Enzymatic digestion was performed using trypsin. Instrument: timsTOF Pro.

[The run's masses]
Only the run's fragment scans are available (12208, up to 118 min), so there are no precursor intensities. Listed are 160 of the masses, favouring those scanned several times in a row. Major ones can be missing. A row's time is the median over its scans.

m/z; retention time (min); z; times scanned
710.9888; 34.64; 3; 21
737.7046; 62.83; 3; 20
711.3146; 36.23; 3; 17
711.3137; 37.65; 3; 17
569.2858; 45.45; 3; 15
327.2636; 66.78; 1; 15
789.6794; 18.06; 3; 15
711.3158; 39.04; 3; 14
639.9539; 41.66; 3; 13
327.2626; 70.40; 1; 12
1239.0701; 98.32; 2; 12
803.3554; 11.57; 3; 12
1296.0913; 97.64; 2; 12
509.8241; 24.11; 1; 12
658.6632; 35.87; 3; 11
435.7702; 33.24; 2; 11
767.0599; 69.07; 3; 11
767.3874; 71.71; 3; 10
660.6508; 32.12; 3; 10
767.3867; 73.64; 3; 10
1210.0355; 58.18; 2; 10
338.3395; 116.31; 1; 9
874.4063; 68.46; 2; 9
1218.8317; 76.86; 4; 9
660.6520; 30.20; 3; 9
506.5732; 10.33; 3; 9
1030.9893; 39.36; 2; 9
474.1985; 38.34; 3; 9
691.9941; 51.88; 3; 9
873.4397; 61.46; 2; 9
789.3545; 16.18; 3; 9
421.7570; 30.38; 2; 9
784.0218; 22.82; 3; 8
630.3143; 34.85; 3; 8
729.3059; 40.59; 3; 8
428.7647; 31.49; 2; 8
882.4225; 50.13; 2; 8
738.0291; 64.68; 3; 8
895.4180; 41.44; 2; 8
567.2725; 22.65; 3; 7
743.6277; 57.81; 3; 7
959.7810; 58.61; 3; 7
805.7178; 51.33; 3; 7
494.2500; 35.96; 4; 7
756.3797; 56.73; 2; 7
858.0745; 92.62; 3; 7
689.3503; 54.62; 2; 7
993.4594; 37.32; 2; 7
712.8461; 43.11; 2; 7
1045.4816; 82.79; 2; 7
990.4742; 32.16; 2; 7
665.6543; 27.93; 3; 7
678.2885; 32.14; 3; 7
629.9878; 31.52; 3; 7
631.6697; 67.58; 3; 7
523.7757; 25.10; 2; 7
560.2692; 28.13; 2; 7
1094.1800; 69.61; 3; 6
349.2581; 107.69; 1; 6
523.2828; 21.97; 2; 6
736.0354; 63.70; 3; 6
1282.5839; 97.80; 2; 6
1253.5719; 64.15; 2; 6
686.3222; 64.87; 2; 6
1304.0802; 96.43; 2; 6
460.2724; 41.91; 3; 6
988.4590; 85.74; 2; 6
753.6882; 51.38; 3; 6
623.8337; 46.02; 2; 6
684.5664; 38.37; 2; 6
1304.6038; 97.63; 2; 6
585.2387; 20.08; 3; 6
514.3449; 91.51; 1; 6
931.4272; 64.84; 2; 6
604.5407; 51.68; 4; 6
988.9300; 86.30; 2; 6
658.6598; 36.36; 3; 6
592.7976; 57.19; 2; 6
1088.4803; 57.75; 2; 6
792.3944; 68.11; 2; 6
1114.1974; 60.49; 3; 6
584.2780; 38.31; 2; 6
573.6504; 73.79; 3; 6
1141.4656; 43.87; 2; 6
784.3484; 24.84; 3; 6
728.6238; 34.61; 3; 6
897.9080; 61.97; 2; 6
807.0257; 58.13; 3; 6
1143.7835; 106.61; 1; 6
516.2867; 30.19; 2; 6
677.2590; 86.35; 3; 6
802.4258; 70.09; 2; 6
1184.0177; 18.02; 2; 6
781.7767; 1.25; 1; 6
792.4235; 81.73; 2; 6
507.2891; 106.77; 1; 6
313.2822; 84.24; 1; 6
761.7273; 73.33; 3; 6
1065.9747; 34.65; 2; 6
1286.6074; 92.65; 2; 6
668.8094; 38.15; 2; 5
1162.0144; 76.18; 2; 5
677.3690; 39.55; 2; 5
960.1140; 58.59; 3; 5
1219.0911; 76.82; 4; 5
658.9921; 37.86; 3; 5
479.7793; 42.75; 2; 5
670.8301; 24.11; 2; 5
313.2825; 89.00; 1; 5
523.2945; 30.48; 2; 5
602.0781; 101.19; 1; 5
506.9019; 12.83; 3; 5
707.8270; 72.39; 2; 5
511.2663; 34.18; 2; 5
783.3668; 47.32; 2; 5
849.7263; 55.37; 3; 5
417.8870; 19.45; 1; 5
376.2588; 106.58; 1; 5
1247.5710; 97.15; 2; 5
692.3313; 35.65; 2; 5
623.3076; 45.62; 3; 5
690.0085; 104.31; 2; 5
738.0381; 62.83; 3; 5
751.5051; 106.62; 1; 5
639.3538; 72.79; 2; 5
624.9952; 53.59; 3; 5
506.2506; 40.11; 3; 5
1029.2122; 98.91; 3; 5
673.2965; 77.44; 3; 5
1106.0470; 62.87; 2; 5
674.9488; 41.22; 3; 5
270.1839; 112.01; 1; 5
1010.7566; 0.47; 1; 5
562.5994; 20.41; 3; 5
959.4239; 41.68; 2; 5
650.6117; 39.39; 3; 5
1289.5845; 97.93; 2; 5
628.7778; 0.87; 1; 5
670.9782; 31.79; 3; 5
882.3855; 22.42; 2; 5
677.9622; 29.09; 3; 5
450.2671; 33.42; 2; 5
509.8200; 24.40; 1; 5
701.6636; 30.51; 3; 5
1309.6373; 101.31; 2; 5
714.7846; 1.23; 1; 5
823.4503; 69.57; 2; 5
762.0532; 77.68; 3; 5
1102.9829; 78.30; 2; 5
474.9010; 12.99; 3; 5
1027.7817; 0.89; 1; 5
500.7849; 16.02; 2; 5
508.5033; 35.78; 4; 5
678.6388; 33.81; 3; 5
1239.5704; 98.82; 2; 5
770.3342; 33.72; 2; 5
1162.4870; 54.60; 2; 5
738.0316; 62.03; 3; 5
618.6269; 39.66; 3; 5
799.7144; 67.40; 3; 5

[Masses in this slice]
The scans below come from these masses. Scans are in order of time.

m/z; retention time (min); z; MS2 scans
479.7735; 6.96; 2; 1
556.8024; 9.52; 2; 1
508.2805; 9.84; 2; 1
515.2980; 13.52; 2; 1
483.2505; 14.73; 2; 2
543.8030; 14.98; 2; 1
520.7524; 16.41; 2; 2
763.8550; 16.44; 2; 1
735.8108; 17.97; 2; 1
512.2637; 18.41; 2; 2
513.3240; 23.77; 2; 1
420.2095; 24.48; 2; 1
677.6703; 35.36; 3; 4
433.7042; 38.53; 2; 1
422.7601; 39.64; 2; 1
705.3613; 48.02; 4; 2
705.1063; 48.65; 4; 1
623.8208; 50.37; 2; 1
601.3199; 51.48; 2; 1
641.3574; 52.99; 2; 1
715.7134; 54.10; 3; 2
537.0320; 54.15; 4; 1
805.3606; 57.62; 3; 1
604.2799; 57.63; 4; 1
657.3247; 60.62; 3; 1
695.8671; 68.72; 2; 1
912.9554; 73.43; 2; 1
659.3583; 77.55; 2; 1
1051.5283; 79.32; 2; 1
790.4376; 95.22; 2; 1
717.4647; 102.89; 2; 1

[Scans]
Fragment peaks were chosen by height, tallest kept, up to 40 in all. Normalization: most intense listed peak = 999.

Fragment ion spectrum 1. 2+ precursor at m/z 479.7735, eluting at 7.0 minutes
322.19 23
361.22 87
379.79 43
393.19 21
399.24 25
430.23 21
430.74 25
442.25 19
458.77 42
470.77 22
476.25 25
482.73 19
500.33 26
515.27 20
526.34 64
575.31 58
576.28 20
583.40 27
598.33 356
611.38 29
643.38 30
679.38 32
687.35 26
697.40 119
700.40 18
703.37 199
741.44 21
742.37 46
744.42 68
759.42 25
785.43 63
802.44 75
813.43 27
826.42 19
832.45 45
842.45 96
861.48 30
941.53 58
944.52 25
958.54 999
Fragment assignments: {"361.22": "y3 +VSR", "476.25": "y4 +D", "575.31": "y5 +V", "703.37": "y7 +GA", "430.23": "y8^2 +R", "598.33": "b6", "697.40": "b7 +V", "842.45": "y8-NH3", "679.38": "b7-H2O", "470.77": "prec-H2O^2", "958.54": "prec"}
Interpretation: VRGAVDVSR [near certain, 99%]

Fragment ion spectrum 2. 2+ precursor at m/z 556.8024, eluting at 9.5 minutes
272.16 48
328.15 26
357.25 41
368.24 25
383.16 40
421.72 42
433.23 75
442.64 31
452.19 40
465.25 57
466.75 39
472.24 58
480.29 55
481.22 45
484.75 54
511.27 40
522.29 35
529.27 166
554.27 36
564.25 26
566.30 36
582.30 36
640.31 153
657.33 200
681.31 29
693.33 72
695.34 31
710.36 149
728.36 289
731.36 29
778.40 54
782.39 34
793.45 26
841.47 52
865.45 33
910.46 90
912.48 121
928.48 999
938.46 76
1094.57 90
Fragment assignments: {"472.24": "y4", "529.27": "y5 +G", "657.33": "y6 +Q", "728.36": "y7 +A", "841.47": "y8 +L", "928.48": "y9 +S", "272.16": "b3 +ALS", "865.45": "b9", "433.23": "b9^2", "511.27": "y5-H2O", "640.31": "y6-NH3", "710.36": "y7-H2O", "910.46": "y9-H2O", "383.16": "int. GHST"}
Interpretation: ALSLAQGHSTK [near certain, 99%]

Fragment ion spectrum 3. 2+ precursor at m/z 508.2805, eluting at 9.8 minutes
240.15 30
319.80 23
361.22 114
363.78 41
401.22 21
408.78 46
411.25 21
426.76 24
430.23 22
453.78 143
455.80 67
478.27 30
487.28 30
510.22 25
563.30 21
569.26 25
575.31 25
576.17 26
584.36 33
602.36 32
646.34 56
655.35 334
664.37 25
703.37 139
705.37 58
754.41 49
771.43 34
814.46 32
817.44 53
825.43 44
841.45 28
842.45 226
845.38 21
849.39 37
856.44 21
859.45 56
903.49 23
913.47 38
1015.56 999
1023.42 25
Against scan 1, this peptide measures about 57.01 Da heavier. The peaks in common include scan 1's y3, y5 and y7. Shifted by that mass: scan 1's b6 to 655.35, b7 to 754.41.
Fragment assignments: {"361.22": "y3 +VSR", "575.31": "y5 +VD", "646.34": "y6 +A", "703.37": "y7 +G", "655.35": "b6", "754.41": "b7 +V", "841.45": "b8 +S", "842.45": "y8-NH3", "1015.56": "prec"}
Interpretation: [Carbamidomethyl]-VRGAVDVSR [likely, 65%]

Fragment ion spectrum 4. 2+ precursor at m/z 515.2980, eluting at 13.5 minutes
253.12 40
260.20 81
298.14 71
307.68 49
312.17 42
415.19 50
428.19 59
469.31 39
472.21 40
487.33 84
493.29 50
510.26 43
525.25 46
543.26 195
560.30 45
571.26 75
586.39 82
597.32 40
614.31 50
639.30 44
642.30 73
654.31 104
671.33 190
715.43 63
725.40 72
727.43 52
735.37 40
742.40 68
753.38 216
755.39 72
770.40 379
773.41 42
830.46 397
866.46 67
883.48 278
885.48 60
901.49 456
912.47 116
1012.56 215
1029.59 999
Fragment assignments: {"260.20": "y2 +LK", "487.33": "y4 +QV", "586.39": "y5 +V", "715.43": "y6 +E", "830.46": "y7 +D", "901.49": "y8 +A", "671.33": "b6", "770.40": "b7 +V", "883.48": "b8 +L", "298.14": "b3-NH3", "654.31": "b6-NH3", "753.38": "b7-NH3", "866.46": "b8-NH3", "1029.59": "prec"}
Interpretation: KADEVQVLK [near certain, 99%]

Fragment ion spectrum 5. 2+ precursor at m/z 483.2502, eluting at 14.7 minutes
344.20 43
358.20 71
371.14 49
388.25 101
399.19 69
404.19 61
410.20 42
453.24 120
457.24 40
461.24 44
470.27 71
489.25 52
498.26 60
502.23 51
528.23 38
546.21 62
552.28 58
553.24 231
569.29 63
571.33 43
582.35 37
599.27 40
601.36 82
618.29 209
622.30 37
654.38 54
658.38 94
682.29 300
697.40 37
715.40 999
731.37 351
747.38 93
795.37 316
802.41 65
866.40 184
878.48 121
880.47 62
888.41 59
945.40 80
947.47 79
Fragment assignments: {"388.25": "y4", "601.36": "y6 +NV", "658.38": "y7 +G", "715.40": "y8 +G", "358.20": "y8^2", "878.48": "y9 +Y"}
Interpretation: SYGGNVVAAK [near certain, 99%]
Probable co-eluting peptide: TALEMQM[Oxidation]K (2+, m/z 484.23): y4 553.24, y5 682.29, y6 795.37, y7 866.40

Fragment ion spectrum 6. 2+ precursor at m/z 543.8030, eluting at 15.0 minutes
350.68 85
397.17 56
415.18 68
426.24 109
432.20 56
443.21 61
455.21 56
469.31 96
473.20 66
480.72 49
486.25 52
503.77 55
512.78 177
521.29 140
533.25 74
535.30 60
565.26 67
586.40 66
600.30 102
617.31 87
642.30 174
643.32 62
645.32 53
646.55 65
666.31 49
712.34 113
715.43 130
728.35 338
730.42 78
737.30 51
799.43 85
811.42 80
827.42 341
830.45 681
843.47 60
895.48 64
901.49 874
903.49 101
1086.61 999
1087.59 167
Compared with scan 4, the neutral mass is about 57.01 Da heavier. Shared peaks include scan 4's y5, y6, y7 and y8. Shifted by that mass: that scan's b6 to 728.35, b7 to 827.42.
Fragment assignments: {"586.40": "y5", "715.43": "y6 +E", "830.45": "y7 +D", "901.49": "y8 +A", "600.30": "b5", "728.35": "b6 +Q", "827.42": "b7 +V", "469.31": "y4-H2O", "799.43": "a7", "535.30": "prec-NH3^2", "1086.61": "prec", "415.18": "int. ADEV"}
Interpretation: [Carbamidomethyl]-KADEVQVLK [likely, 70%]; K[Carbamidomethyl]ADEVQVLK [long shot, 20%]
Positional isomers that this scan does not fully resolve.

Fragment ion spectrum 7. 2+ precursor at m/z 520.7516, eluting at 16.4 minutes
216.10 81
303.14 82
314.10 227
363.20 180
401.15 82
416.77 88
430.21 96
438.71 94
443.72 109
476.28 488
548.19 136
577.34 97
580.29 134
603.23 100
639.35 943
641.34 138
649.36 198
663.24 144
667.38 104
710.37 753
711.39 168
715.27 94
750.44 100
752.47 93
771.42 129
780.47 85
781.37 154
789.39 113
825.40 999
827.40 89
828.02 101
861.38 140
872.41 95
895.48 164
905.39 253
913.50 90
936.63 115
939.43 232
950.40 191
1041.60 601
Fragment assignments: {"363.20": "y3 +TSR", "476.28": "y4 +L", "639.35": "y5 +Y", "710.37": "y6 +A", "825.40": "y7 +D", "939.43": "y8 +N", "216.10": "b2 +TN", "314.10": "b3-NH3", "548.19": "b5-NH3"}
Interpretation: TNDAYLTSR [near certain, 99%]

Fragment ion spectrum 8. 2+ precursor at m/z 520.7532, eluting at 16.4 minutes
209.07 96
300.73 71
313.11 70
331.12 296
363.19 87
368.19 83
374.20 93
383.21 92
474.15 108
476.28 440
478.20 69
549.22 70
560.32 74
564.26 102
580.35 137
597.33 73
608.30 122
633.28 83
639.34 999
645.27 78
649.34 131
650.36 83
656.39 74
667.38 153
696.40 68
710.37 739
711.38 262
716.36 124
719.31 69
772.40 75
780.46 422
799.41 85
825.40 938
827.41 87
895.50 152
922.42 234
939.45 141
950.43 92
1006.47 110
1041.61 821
Same precursor as scan 7 and at about the same time. The peaks in common include that scan's y3, y4, y5, y6, y7 and y8.
Fragment assignments: {"363.19": "y3 +TSR", "476.28": "y4 +L", "639.34": "y5 +Y", "710.37": "y6 +A", "825.40": "y7 +D", "939.45": "y8 +N", "331.12": "b3 +TND", "922.42": "y8-NH3", "313.11": "b3-H2O"}
Interpretation: TNDAYLTSR [near certain, 99%]

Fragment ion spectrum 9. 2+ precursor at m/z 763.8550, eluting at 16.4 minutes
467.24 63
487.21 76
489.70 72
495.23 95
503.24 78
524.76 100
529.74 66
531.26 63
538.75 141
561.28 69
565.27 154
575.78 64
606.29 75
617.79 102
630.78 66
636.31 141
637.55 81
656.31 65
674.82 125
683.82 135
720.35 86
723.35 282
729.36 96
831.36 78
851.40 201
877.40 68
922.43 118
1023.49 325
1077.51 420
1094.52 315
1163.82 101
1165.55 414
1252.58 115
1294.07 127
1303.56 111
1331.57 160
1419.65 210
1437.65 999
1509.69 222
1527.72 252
Fragment assignments: {"720.35": "y15^2", "565.27": "b5", "636.31": "b6 +A", "723.35": "b7 +S", "851.40": "b8 +Q", "922.43": "b9 +A", "1023.49": "b10 +T", "1094.52": "b11 +A", "1165.55": "b12 +A", "1252.58": "b13 +S", "683.82": "b14^2 +N", "1437.65": "b15 +A", "487.21": "y6-NH3", "503.24": "b10-H2O^2", "1077.51": "b11-NH3", "538.75": "b11-H2O^2", "617.79": "b13-H2O^2", "674.82": "b14-H2O^2", "1419.65": "b15-H2O"}
Interpretation: SRAYSASQATAASNAA [near certain, 99%]

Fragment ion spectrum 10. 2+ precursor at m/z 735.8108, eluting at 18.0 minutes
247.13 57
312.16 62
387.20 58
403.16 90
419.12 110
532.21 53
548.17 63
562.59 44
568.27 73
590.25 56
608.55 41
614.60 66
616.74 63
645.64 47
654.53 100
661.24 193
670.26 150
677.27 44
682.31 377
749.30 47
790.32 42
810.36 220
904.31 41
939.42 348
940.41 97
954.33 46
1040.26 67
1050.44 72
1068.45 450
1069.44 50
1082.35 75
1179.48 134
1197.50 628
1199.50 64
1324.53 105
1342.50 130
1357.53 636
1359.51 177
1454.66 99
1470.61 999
Fragment assignments: {"682.31": "y5", "810.36": "y6 +Q", "939.42": "y7 +E", "1068.45": "y8 +E", "1197.50": "y9 +E", "1357.53": "y10 +C[Carbamidomethyl]", "403.16": "b3 +IC[Carbamidomethyl]E", "532.21": "b4 +E", "661.24": "b5 +E", "1050.44": "y8-H2O", "1179.48": "y9-H2O", "590.25": "y9-H2O^2", "670.26": "y10-H2O^2", "1470.61": "prec", "419.12": "int. C[Carbamidomethyl]EE", "548.17": "int. C[Carbamidomethyl]EEE"}
Interpretation: IC[Carbamidomethyl]EEEQDYQTR [near certain, 99%]

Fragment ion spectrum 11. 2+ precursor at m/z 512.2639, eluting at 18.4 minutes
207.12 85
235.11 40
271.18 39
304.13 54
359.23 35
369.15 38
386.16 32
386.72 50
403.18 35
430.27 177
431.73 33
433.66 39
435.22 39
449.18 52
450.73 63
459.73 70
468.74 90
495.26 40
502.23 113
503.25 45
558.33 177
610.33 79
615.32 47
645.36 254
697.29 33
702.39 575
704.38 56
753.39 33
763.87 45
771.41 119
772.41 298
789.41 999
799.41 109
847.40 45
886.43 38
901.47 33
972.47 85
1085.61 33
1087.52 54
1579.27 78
Fragment assignments: {"359.23": "y3 +AIR", "430.27": "y4 +A", "558.33": "y5 +Q", "645.36": "y6 +S", "702.39": "y7 +G", "789.41": "y8 +S", "468.74": "y9^2 +F", "235.11": "b2 +SF", "271.18": "y2-NH3", "771.41": "y8-H2O", "772.41": "y8-NH3", "459.73": "y9-H2O^2", "304.13": "b3-H2O", "207.12": "a2", "503.25": "prec-H2O^2"}
Interpretation: SFSGSQAAIR [near certain, 99%]

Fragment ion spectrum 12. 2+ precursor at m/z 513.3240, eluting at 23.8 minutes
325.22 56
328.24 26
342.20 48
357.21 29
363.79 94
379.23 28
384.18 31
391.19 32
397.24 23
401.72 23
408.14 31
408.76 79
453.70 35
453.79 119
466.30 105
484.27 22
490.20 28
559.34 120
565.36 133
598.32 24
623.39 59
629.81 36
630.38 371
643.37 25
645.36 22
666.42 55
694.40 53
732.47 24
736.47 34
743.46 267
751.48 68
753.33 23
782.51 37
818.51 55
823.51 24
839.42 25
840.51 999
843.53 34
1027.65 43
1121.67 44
Fragment assignments: {"559.34": "y5", "630.38": "y6 +A", "743.46": "y7 +L", "840.51": "y8 +P", "357.21": "y3-H2O", "379.23": "b4-NH3", "732.47": "b8-H2O", "342.20": "int. LVE", "466.30": "int. PLAAL"}
Interpretation: GKPLAALVEK [very likely, 90%]

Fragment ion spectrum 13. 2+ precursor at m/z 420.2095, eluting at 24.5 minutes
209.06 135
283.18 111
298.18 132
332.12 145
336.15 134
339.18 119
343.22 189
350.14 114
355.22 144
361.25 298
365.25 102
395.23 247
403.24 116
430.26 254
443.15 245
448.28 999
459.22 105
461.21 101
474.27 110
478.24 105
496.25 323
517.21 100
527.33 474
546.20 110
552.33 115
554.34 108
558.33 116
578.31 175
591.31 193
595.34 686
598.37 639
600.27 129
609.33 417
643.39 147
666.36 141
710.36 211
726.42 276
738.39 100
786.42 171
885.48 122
Fragment assignments: {"361.25": "y3 +TLK", "448.28": "y4 +S", "595.34": "y5 +F", "298.18": "y5^2", "710.36": "y6 +D", "430.26": "y4-H2O", "332.12": "int. DFS-H2O", "350.14": "int. DFS"}
Interpretation: EDFSTLK [likely, 65%]

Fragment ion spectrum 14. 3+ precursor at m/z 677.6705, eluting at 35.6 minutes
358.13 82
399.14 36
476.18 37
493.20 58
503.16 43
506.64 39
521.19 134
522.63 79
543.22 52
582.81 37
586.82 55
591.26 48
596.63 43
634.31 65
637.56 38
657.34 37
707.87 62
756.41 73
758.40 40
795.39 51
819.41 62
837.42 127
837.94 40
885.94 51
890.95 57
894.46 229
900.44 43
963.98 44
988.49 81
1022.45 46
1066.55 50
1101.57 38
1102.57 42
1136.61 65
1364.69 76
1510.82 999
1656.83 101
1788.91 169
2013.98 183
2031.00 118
Fragment assignments: no ion series assigned
Interpretation: not identified

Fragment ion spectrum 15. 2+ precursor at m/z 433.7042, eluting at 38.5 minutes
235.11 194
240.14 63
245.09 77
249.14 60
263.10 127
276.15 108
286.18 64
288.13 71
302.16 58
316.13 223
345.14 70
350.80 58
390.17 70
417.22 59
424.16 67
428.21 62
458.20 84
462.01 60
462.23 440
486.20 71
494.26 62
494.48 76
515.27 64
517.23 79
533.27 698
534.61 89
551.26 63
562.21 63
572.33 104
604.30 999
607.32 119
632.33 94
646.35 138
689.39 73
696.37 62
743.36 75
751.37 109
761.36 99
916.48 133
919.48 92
Fragment assignments: {"276.15": "y2 +EK", "462.23": "y3 +W", "533.27": "y4 +A", "604.30": "y5 +A", "751.37": "y6 +F", "263.10": "b2 +DF", "245.09": "b2-H2O", "316.13": "b3-H2O", "235.11": "a2", "458.20": "int. AAWE"}
Interpretation: DFAAWEK [near certain, 99%]

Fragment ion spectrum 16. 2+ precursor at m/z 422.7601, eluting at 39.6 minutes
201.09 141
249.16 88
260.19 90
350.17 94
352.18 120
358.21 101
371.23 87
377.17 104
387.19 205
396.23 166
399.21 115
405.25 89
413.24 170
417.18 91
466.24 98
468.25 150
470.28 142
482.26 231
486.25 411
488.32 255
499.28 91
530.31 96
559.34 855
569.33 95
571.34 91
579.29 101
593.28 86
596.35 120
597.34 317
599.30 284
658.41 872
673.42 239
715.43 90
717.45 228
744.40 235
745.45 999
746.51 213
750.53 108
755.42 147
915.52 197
Fragment assignments: {"260.19": "y2 +LK", "488.32": "y4 +EV", "559.34": "y5 +A", "658.41": "y6 +V", "745.45": "y7 +S", "486.25": "b5", "468.25": "b5-H2O", "387.19": "int. SVAE"}
Interpretation: VSVAEVLK [near certain, 99%]

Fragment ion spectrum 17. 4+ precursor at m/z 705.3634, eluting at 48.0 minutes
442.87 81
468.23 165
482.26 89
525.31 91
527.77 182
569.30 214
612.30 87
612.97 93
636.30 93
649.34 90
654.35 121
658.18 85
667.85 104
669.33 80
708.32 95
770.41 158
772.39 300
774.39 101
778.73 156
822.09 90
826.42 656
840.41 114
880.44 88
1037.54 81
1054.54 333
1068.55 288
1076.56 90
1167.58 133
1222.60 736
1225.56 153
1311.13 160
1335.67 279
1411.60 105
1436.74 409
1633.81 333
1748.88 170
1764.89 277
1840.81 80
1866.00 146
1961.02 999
Fragment assignments: {"1222.60": "y11", "1335.67": "y12 +I", "1436.74": "y13 +T", "826.42": "y15^2 +SQ", "1764.89": "y16 +I", "1961.02": "y18 +PV", "654.35": "y18^3", "1054.54": "b11", "774.39": "y14-NH3^2", "1633.81": "y15-H2O", "468.23": "b5-H2O", "840.41": "b9-H2O", "1167.58": "b23-NH3^2"}
Interpretation: SVAVEPTSSPVISQTIN[Deamidated]GEEVKPSPHK [toss-up, 50%]

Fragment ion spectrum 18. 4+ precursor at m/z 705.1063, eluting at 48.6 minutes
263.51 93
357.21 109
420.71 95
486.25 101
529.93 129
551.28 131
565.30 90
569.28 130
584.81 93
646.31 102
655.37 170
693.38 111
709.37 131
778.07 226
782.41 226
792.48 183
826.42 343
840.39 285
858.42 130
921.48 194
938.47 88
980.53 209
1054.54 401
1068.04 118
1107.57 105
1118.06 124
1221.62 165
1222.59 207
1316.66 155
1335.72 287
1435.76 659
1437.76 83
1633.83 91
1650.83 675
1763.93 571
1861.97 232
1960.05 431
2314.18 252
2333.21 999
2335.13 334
Fragment assignments: {"565.30": "y5", "792.48": "y7 +VK", "1107.57": "y10 +GEE", "1221.62": "y11 +N", "1435.76": "y13 +TI", "782.41": "y14^2 +Q", "1650.83": "y15 +S", "1763.93": "y16 +I", "1960.05": "y18 +PV", "980.53": "y18^2", "778.07": "y22^3", "357.21": "b4", "486.25": "b5 +E", "858.42": "b9", "1054.54": "b11 +PV", "709.37": "y13-H2O^2", "1633.83": "y15-NH3", "2314.18": "y22-H2O", "840.39": "b9-H2O", "1118.06": "b22-H2O^2", "2333.21": "b23-NH3"}
Interpretation: SVAVEPTSSPVISQTINGEEVKPSPHK [very likely, 90%]

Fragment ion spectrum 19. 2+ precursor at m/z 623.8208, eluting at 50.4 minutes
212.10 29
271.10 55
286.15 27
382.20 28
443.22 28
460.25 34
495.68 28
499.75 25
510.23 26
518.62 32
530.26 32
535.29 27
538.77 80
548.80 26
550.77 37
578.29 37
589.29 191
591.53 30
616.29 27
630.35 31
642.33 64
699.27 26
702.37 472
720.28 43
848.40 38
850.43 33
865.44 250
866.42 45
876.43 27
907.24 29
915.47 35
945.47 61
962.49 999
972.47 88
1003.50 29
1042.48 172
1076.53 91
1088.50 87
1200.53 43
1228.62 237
Fragment assignments: {"460.25": "y4", "589.29": "y5 +E", "702.37": "y6 +I", "865.44": "y7 +Y", "962.49": "y8 +P", "1076.53": "y9 +N", "538.77": "y9^2", "382.20": "b4", "443.22": "y4-NH3", "848.40": "y7-NH3", "945.47": "y8-NH3", "530.26": "y9-NH3^2"}
Interpretation: GLNPYIEDVAR [near certain, 99%]

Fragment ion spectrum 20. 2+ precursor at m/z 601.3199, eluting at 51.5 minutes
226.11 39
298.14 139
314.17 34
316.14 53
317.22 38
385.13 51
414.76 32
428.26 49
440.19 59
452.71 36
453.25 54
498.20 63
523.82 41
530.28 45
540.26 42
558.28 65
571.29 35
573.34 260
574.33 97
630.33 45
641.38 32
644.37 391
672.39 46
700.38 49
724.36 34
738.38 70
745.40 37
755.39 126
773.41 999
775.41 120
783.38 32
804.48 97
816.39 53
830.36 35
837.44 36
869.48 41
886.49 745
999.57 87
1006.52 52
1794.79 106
Fragment assignments: {"317.22": "y3 +GIK", "573.34": "y6 +ANA", "644.37": "y7 +A", "773.41": "y8 +E", "886.49": "y9 +L", "999.57": "y10 +I", "316.14": "b3 +DSI", "558.28": "b5 +LE", "314.17": "y7-NH3^2", "755.39": "y8-H2O", "869.48": "y9-NH3", "298.14": "b3-H2O", "540.26": "b5-H2O", "530.28": "a5"}
Interpretation: DSILEAANAGIK [near certain, 99%]

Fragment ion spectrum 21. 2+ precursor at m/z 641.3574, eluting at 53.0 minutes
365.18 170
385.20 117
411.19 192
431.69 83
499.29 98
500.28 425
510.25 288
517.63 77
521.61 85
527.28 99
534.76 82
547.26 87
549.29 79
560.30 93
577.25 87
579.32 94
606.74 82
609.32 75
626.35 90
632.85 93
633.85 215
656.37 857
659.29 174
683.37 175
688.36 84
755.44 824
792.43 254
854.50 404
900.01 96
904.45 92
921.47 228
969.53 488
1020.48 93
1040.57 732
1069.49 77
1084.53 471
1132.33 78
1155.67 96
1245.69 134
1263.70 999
Fragment assignments: {"500.28": "y4", "656.37": "y6 +GV", "755.44": "y7 +V", "854.50": "y8 +V", "969.53": "y9 +D", "1040.57": "y10 +A", "527.28": "b5", "626.35": "b6 +V", "683.37": "b7 +G", "411.19": "b4-NH3", "510.25": "b5-NH3", "609.32": "b6-NH3", "499.29": "a5", "632.85": "prec-NH3^2"}
Interpretation: QLADVVGVPVER [near certain, 99%]

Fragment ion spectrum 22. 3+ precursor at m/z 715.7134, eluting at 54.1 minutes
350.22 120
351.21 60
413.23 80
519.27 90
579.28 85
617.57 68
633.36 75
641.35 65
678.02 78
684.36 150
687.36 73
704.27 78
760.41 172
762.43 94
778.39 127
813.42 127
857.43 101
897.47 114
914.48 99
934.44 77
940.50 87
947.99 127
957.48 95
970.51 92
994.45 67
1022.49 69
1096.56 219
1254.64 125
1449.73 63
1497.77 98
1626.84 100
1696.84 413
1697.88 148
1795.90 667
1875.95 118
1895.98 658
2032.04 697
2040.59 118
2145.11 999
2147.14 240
Fragment assignments: {"519.27": "y5", "760.41": "y7 +QI", "897.47": "y8 +H", "1096.56": "y10 +QA", "1254.64": "y12 +SA", "684.36": "y13^2 +L", "1696.84": "y16 +AEE", "1795.90": "y17 +V", "947.99": "y18^2 +V", "2032.04": "y19 +H", "678.02": "y19^3", "350.22": "b3 +LHV", "778.39": "b7", "1626.84": "b15", "1697.88": "b16 +A", "2145.11": "prec"}
Interpretation: LHVVAEELSAQAHQIAETAK [near certain, 99%]

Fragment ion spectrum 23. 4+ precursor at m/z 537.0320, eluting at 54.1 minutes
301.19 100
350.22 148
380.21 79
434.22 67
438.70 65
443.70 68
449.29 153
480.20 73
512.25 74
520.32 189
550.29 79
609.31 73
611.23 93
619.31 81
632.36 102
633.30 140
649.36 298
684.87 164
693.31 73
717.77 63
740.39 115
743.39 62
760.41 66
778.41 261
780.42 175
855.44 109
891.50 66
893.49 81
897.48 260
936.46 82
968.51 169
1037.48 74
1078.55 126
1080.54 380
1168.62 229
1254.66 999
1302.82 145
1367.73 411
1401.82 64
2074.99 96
The same neutral mass as scan 22, at another charge and at about the same time. The peaks in common include that scan's b3, y7, y8 and y12.
Fragment assignments: {"632.36": "y6", "760.41": "y7 +Q", "897.48": "y8 +H", "968.51": "y9 +A", "1254.66": "y12 +SAQ", "1367.73": "y13 +L", "350.22": "b3 +LHV", "449.29": "b4 +V", "520.32": "b5 +A", "649.36": "b6 +E", "778.41": "b7 +E", "891.50": "b8 +L", "301.19": "y3-H2O", "743.39": "y7-NH3", "1078.55": "y10-H2O", "619.31": "y12-NH3^2", "740.39": "y14-NH3^2"}
Interpretation: LHVVAEELSAQAHQIAETAK [near certain, 99%]

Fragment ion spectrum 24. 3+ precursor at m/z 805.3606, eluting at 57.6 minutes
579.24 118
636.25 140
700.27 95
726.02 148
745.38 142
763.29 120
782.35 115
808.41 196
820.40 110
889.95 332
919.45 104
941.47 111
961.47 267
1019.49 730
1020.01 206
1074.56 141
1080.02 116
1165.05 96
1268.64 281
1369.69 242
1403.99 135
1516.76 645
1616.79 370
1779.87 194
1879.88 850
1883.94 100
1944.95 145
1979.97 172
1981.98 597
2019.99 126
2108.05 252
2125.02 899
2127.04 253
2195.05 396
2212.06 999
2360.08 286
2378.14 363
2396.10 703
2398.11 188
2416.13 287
Fragment assignments: {"961.47": "y8", "1074.56": "y9 +L", "1268.64": "y11 +GH", "1369.69": "y12 +T", "1516.76": "y13 +F", "808.41": "y14^2 +V", "889.95": "y15^2 +Y", "1019.49": "y18^2 +GTT", "2125.02": "y19 +S", "2212.06": "y20 +S", "636.25": "b7", "2019.99": "y18-H2O", "2195.05": "y20-NH3"}
Interpretation: SDSSGTTYVFTGHLSEINSHFK [very likely, 90%]

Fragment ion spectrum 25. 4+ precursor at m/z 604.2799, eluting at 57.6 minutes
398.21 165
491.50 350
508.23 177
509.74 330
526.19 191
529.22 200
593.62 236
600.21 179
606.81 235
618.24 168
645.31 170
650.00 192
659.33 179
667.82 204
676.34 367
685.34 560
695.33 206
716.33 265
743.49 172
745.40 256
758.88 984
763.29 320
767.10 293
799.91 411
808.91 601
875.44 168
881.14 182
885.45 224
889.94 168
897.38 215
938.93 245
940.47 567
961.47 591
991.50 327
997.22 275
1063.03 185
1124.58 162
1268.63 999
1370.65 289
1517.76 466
The same neutral mass as scan 24, at another charge and at about the same time. Recurring here: that scan's y8, y11 and y15^2.
Fragment assignments: {"745.40": "y6", "961.47": "y8 +SE", "1268.63": "y11 +GHL", "685.34": "y12^2 +T", "758.88": "y13^2 +F", "889.94": "y15^2 +YV", "940.47": "y16^2 +T", "1063.03": "y19^2 +SGT", "676.34": "y12-H2O^2", "799.91": "y14-NH3^2", "618.24": "b7-H2O"}
Interpretation: SDSSGTTYVFTGHLSEINSHFK [very likely, 90%]

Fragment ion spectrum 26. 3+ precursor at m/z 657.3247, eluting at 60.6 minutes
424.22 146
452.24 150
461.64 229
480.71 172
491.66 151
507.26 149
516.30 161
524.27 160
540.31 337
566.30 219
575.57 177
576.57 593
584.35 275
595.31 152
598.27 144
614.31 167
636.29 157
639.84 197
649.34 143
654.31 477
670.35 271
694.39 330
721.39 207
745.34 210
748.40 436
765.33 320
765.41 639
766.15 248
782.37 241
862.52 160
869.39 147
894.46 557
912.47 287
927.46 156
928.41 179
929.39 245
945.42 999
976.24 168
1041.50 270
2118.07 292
Fragment assignments: {"654.31": "y5", "782.37": "y6 +Q", "945.42": "y7 +Y", "540.31": "b5", "912.47": "b9", "636.29": "y5-H2O", "765.33": "y6-NH3", "928.41": "y7-NH3", "1041.50": "y8-NH3", "424.22": "b4-NH3", "694.39": "b7-H2O", "765.41": "b8-H2O", "894.46": "b9-H2O"}
Interpretation: QIAQVATAELYQYDQTK [very likely, 90%]

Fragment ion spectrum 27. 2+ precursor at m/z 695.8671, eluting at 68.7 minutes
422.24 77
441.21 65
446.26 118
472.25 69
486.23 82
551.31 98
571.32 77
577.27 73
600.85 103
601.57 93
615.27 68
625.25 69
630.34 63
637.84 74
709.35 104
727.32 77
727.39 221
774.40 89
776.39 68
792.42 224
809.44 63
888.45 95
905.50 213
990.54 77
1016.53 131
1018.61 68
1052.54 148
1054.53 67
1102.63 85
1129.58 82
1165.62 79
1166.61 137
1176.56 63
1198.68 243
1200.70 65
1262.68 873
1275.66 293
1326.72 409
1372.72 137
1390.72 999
Fragment assignments: {"446.26": "y4", "792.42": "y7 +QFA", "905.50": "y8 +L", "1052.54": "y9 +M[Oxidation]", "1165.62": "y10 +L", "1262.68": "y11 +P", "486.23": "b4", "727.39": "b6 +LQ", "1016.53": "b9 +FAA", "1129.58": "b10 +L", "774.40": "y7-H2O", "1198.68": "y11-CH4SO", "422.24": "b4-CH4SO"}
Interpretation: [Carbamidomethyl]-APLM[Oxidation]LQFAALDK [very likely, 85%]

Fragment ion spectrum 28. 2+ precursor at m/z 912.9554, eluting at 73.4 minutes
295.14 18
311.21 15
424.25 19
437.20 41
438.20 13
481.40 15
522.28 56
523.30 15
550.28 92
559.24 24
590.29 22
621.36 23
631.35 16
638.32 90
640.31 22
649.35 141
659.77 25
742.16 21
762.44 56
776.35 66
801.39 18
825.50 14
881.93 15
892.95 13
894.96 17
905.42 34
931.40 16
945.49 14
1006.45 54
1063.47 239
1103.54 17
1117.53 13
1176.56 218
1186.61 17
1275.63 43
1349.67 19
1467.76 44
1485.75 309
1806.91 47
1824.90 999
Fragment assignments: {"905.42": "y7", "1006.45": "y8 +T", "1063.47": "y9 +G", "1176.56": "y10 +I", "1275.63": "y11 +V", "638.32": "y11^2", "1485.75": "y13 +PL", "437.20": "b4", "550.28": "b5 +L", "649.35": "b6 +V", "762.44": "b7 +I", "1186.61": "b11", "1349.67": "b12 +Y", "1467.76": "y13-H2O", "631.35": "b6-H2O", "1824.90": "prec"}
Interpretation: [Gln->pyro-Glu]-QLDPLVIGTEHYETAR [near certain, 99%]

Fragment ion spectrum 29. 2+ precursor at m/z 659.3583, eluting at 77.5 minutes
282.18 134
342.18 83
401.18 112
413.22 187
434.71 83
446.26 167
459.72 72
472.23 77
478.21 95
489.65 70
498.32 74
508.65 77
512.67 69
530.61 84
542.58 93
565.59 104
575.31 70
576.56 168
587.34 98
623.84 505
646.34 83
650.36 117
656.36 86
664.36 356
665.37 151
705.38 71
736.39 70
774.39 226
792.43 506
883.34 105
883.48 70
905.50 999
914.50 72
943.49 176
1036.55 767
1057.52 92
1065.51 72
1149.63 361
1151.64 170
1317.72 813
Compared with scan 27, this peptide measures about 73.02 Da lighter. The peaks in common include that scan's y4, y7 and y8. Shifted by that mass: that scan's b4 to 413.22, b9 to 943.49.
Fragment assignments: {"446.26": "y4", "664.36": "y6 +FA", "792.43": "y7 +Q", "905.50": "y8 +L", "1036.55": "y9 +M", "1149.63": "y10 +L", "575.31": "y10^2", "623.84": "y11^2 +P", "282.18": "b3 +APL", "413.22": "b4 +M", "943.49": "b9", "646.34": "y6-H2O", "650.36": "prec-H2O^2", "1317.72": "prec", "342.18": "int. PLM"}
Interpretation: APLMLQFAALDK [near certain, 99%]

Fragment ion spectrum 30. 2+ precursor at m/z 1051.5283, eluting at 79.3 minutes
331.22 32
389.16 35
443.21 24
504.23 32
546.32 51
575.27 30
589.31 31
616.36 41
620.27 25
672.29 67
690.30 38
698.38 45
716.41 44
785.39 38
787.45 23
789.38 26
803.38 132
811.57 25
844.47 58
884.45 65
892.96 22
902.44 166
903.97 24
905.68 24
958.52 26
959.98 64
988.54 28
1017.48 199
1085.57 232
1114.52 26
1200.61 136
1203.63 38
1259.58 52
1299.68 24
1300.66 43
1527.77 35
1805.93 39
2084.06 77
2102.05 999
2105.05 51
Fragment assignments: {"331.22": "y3 +IAK", "546.32": "y6 +SGA", "716.41": "y8 +GL", "787.45": "y9 +A", "844.47": "y10 +G", "988.54": "y12 +GS", "1085.57": "y13 +P", "1200.61": "y14 +D", "1299.68": "y15 +V", "1527.77": "y17 +DL", "575.27": "b6", "690.30": "b7 +D", "803.38": "b8 +L", "902.44": "b9 +V", "1017.48": "b10 +D", "1114.52": "b11 +P", "698.38": "y16-NH3^2", "892.96": "y20-H2O^2", "672.29": "b7-H2O", "785.39": "b8-H2O", "884.45": "b9-H2O", "2102.05": "prec"}
Interpretation: LADAGFDLVDPGSGAGLSGAIAK [very likely, 90%]

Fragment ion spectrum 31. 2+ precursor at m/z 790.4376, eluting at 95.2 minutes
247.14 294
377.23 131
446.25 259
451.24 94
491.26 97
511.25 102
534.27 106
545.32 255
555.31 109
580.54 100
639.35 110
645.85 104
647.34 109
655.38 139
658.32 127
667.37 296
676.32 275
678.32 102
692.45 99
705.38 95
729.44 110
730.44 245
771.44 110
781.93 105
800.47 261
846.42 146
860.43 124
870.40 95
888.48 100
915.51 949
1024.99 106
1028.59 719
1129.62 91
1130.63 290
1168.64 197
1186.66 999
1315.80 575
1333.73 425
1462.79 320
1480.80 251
Fragment assignments: {"446.25": "y4", "545.32": "y5 +V", "729.44": "y7 +AI", "800.47": "y8 +A", "915.51": "y9 +D", "1028.59": "y10 +L", "1129.62": "y11 +T", "1186.66": "y12 +G", "1333.73": "y13 +F", "667.37": "y13^2", "1480.80": "y14 +F", "247.14": "b2 +VF", "1168.64": "y12-H2O", "1462.79": "y14-H2O", "534.27": "b5-H2O", "647.34": "b6-H2O", "781.93": "prec-NH3^2"}
Interpretation: VFFGTLDAAIVALDK [near certain, 99%]

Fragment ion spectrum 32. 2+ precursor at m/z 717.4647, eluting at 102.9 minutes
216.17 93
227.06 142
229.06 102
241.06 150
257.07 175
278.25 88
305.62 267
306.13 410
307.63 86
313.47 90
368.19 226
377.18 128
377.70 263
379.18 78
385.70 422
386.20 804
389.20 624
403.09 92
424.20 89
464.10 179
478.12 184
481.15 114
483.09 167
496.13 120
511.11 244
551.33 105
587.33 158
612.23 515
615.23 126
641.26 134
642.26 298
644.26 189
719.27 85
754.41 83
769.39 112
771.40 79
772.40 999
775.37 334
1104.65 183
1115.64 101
Fragment assignments: no ion series assigned
Interpretation: no peptide assigned

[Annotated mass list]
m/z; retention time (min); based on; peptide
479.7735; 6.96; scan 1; VRGAVDVSR
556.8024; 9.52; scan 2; ALSLAQGHSTK
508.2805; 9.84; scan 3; [Carbamidomethyl]-VRGAVDVSR (uncertain)
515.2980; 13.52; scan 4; KADEVQVLK
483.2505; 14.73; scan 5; SYGGNVVAAK
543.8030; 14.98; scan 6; [Carbamidomethyl]-KADEVQVLK (site uncertain)
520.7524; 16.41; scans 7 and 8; TNDAYLTSR
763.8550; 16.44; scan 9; SRAYSASQATAASNAA
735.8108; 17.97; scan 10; IC[Carbamidomethyl]EEEQDYQTR
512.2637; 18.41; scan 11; SFSGSQAAIR
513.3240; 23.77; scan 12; GKPLAALVEK
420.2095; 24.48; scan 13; EDFSTLK (uncertain)
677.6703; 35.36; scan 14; unknown
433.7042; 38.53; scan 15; DFAAWEK
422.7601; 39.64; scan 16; VSVAEVLK
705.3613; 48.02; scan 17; SVAVEPTSSPVISQTIN[Deamidated]GEEVKPSPHK (uncertain)
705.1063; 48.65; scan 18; SVAVEPTSSPVISQTINGEEVKPSPHK
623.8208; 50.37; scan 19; GLNPYIEDVAR
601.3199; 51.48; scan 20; DSILEAANAGIK
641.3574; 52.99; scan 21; QLADVVGVPVER
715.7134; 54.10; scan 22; LHVVAEELSAQAHQIAETAK
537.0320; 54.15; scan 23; LHVVAEELSAQAHQIAETAK
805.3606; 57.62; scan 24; SDSSGTTYVFTGHLSEINSHFK
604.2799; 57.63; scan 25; SDSSGTTYVFTGHLSEINSHFK
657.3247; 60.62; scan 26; QIAQVATAELYQYDQTK
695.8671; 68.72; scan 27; [Carbamidomethyl]-APLM[Oxidation]LQFAALDK
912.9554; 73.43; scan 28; [Gln->pyro-Glu]-QLDPLVIGTEHYETAR
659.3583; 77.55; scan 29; APLMLQFAALDK
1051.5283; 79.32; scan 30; LADAGFDLVDPGSGAGLSGAIAK
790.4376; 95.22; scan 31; VFFGTLDAAIVALDK
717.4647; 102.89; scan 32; unknown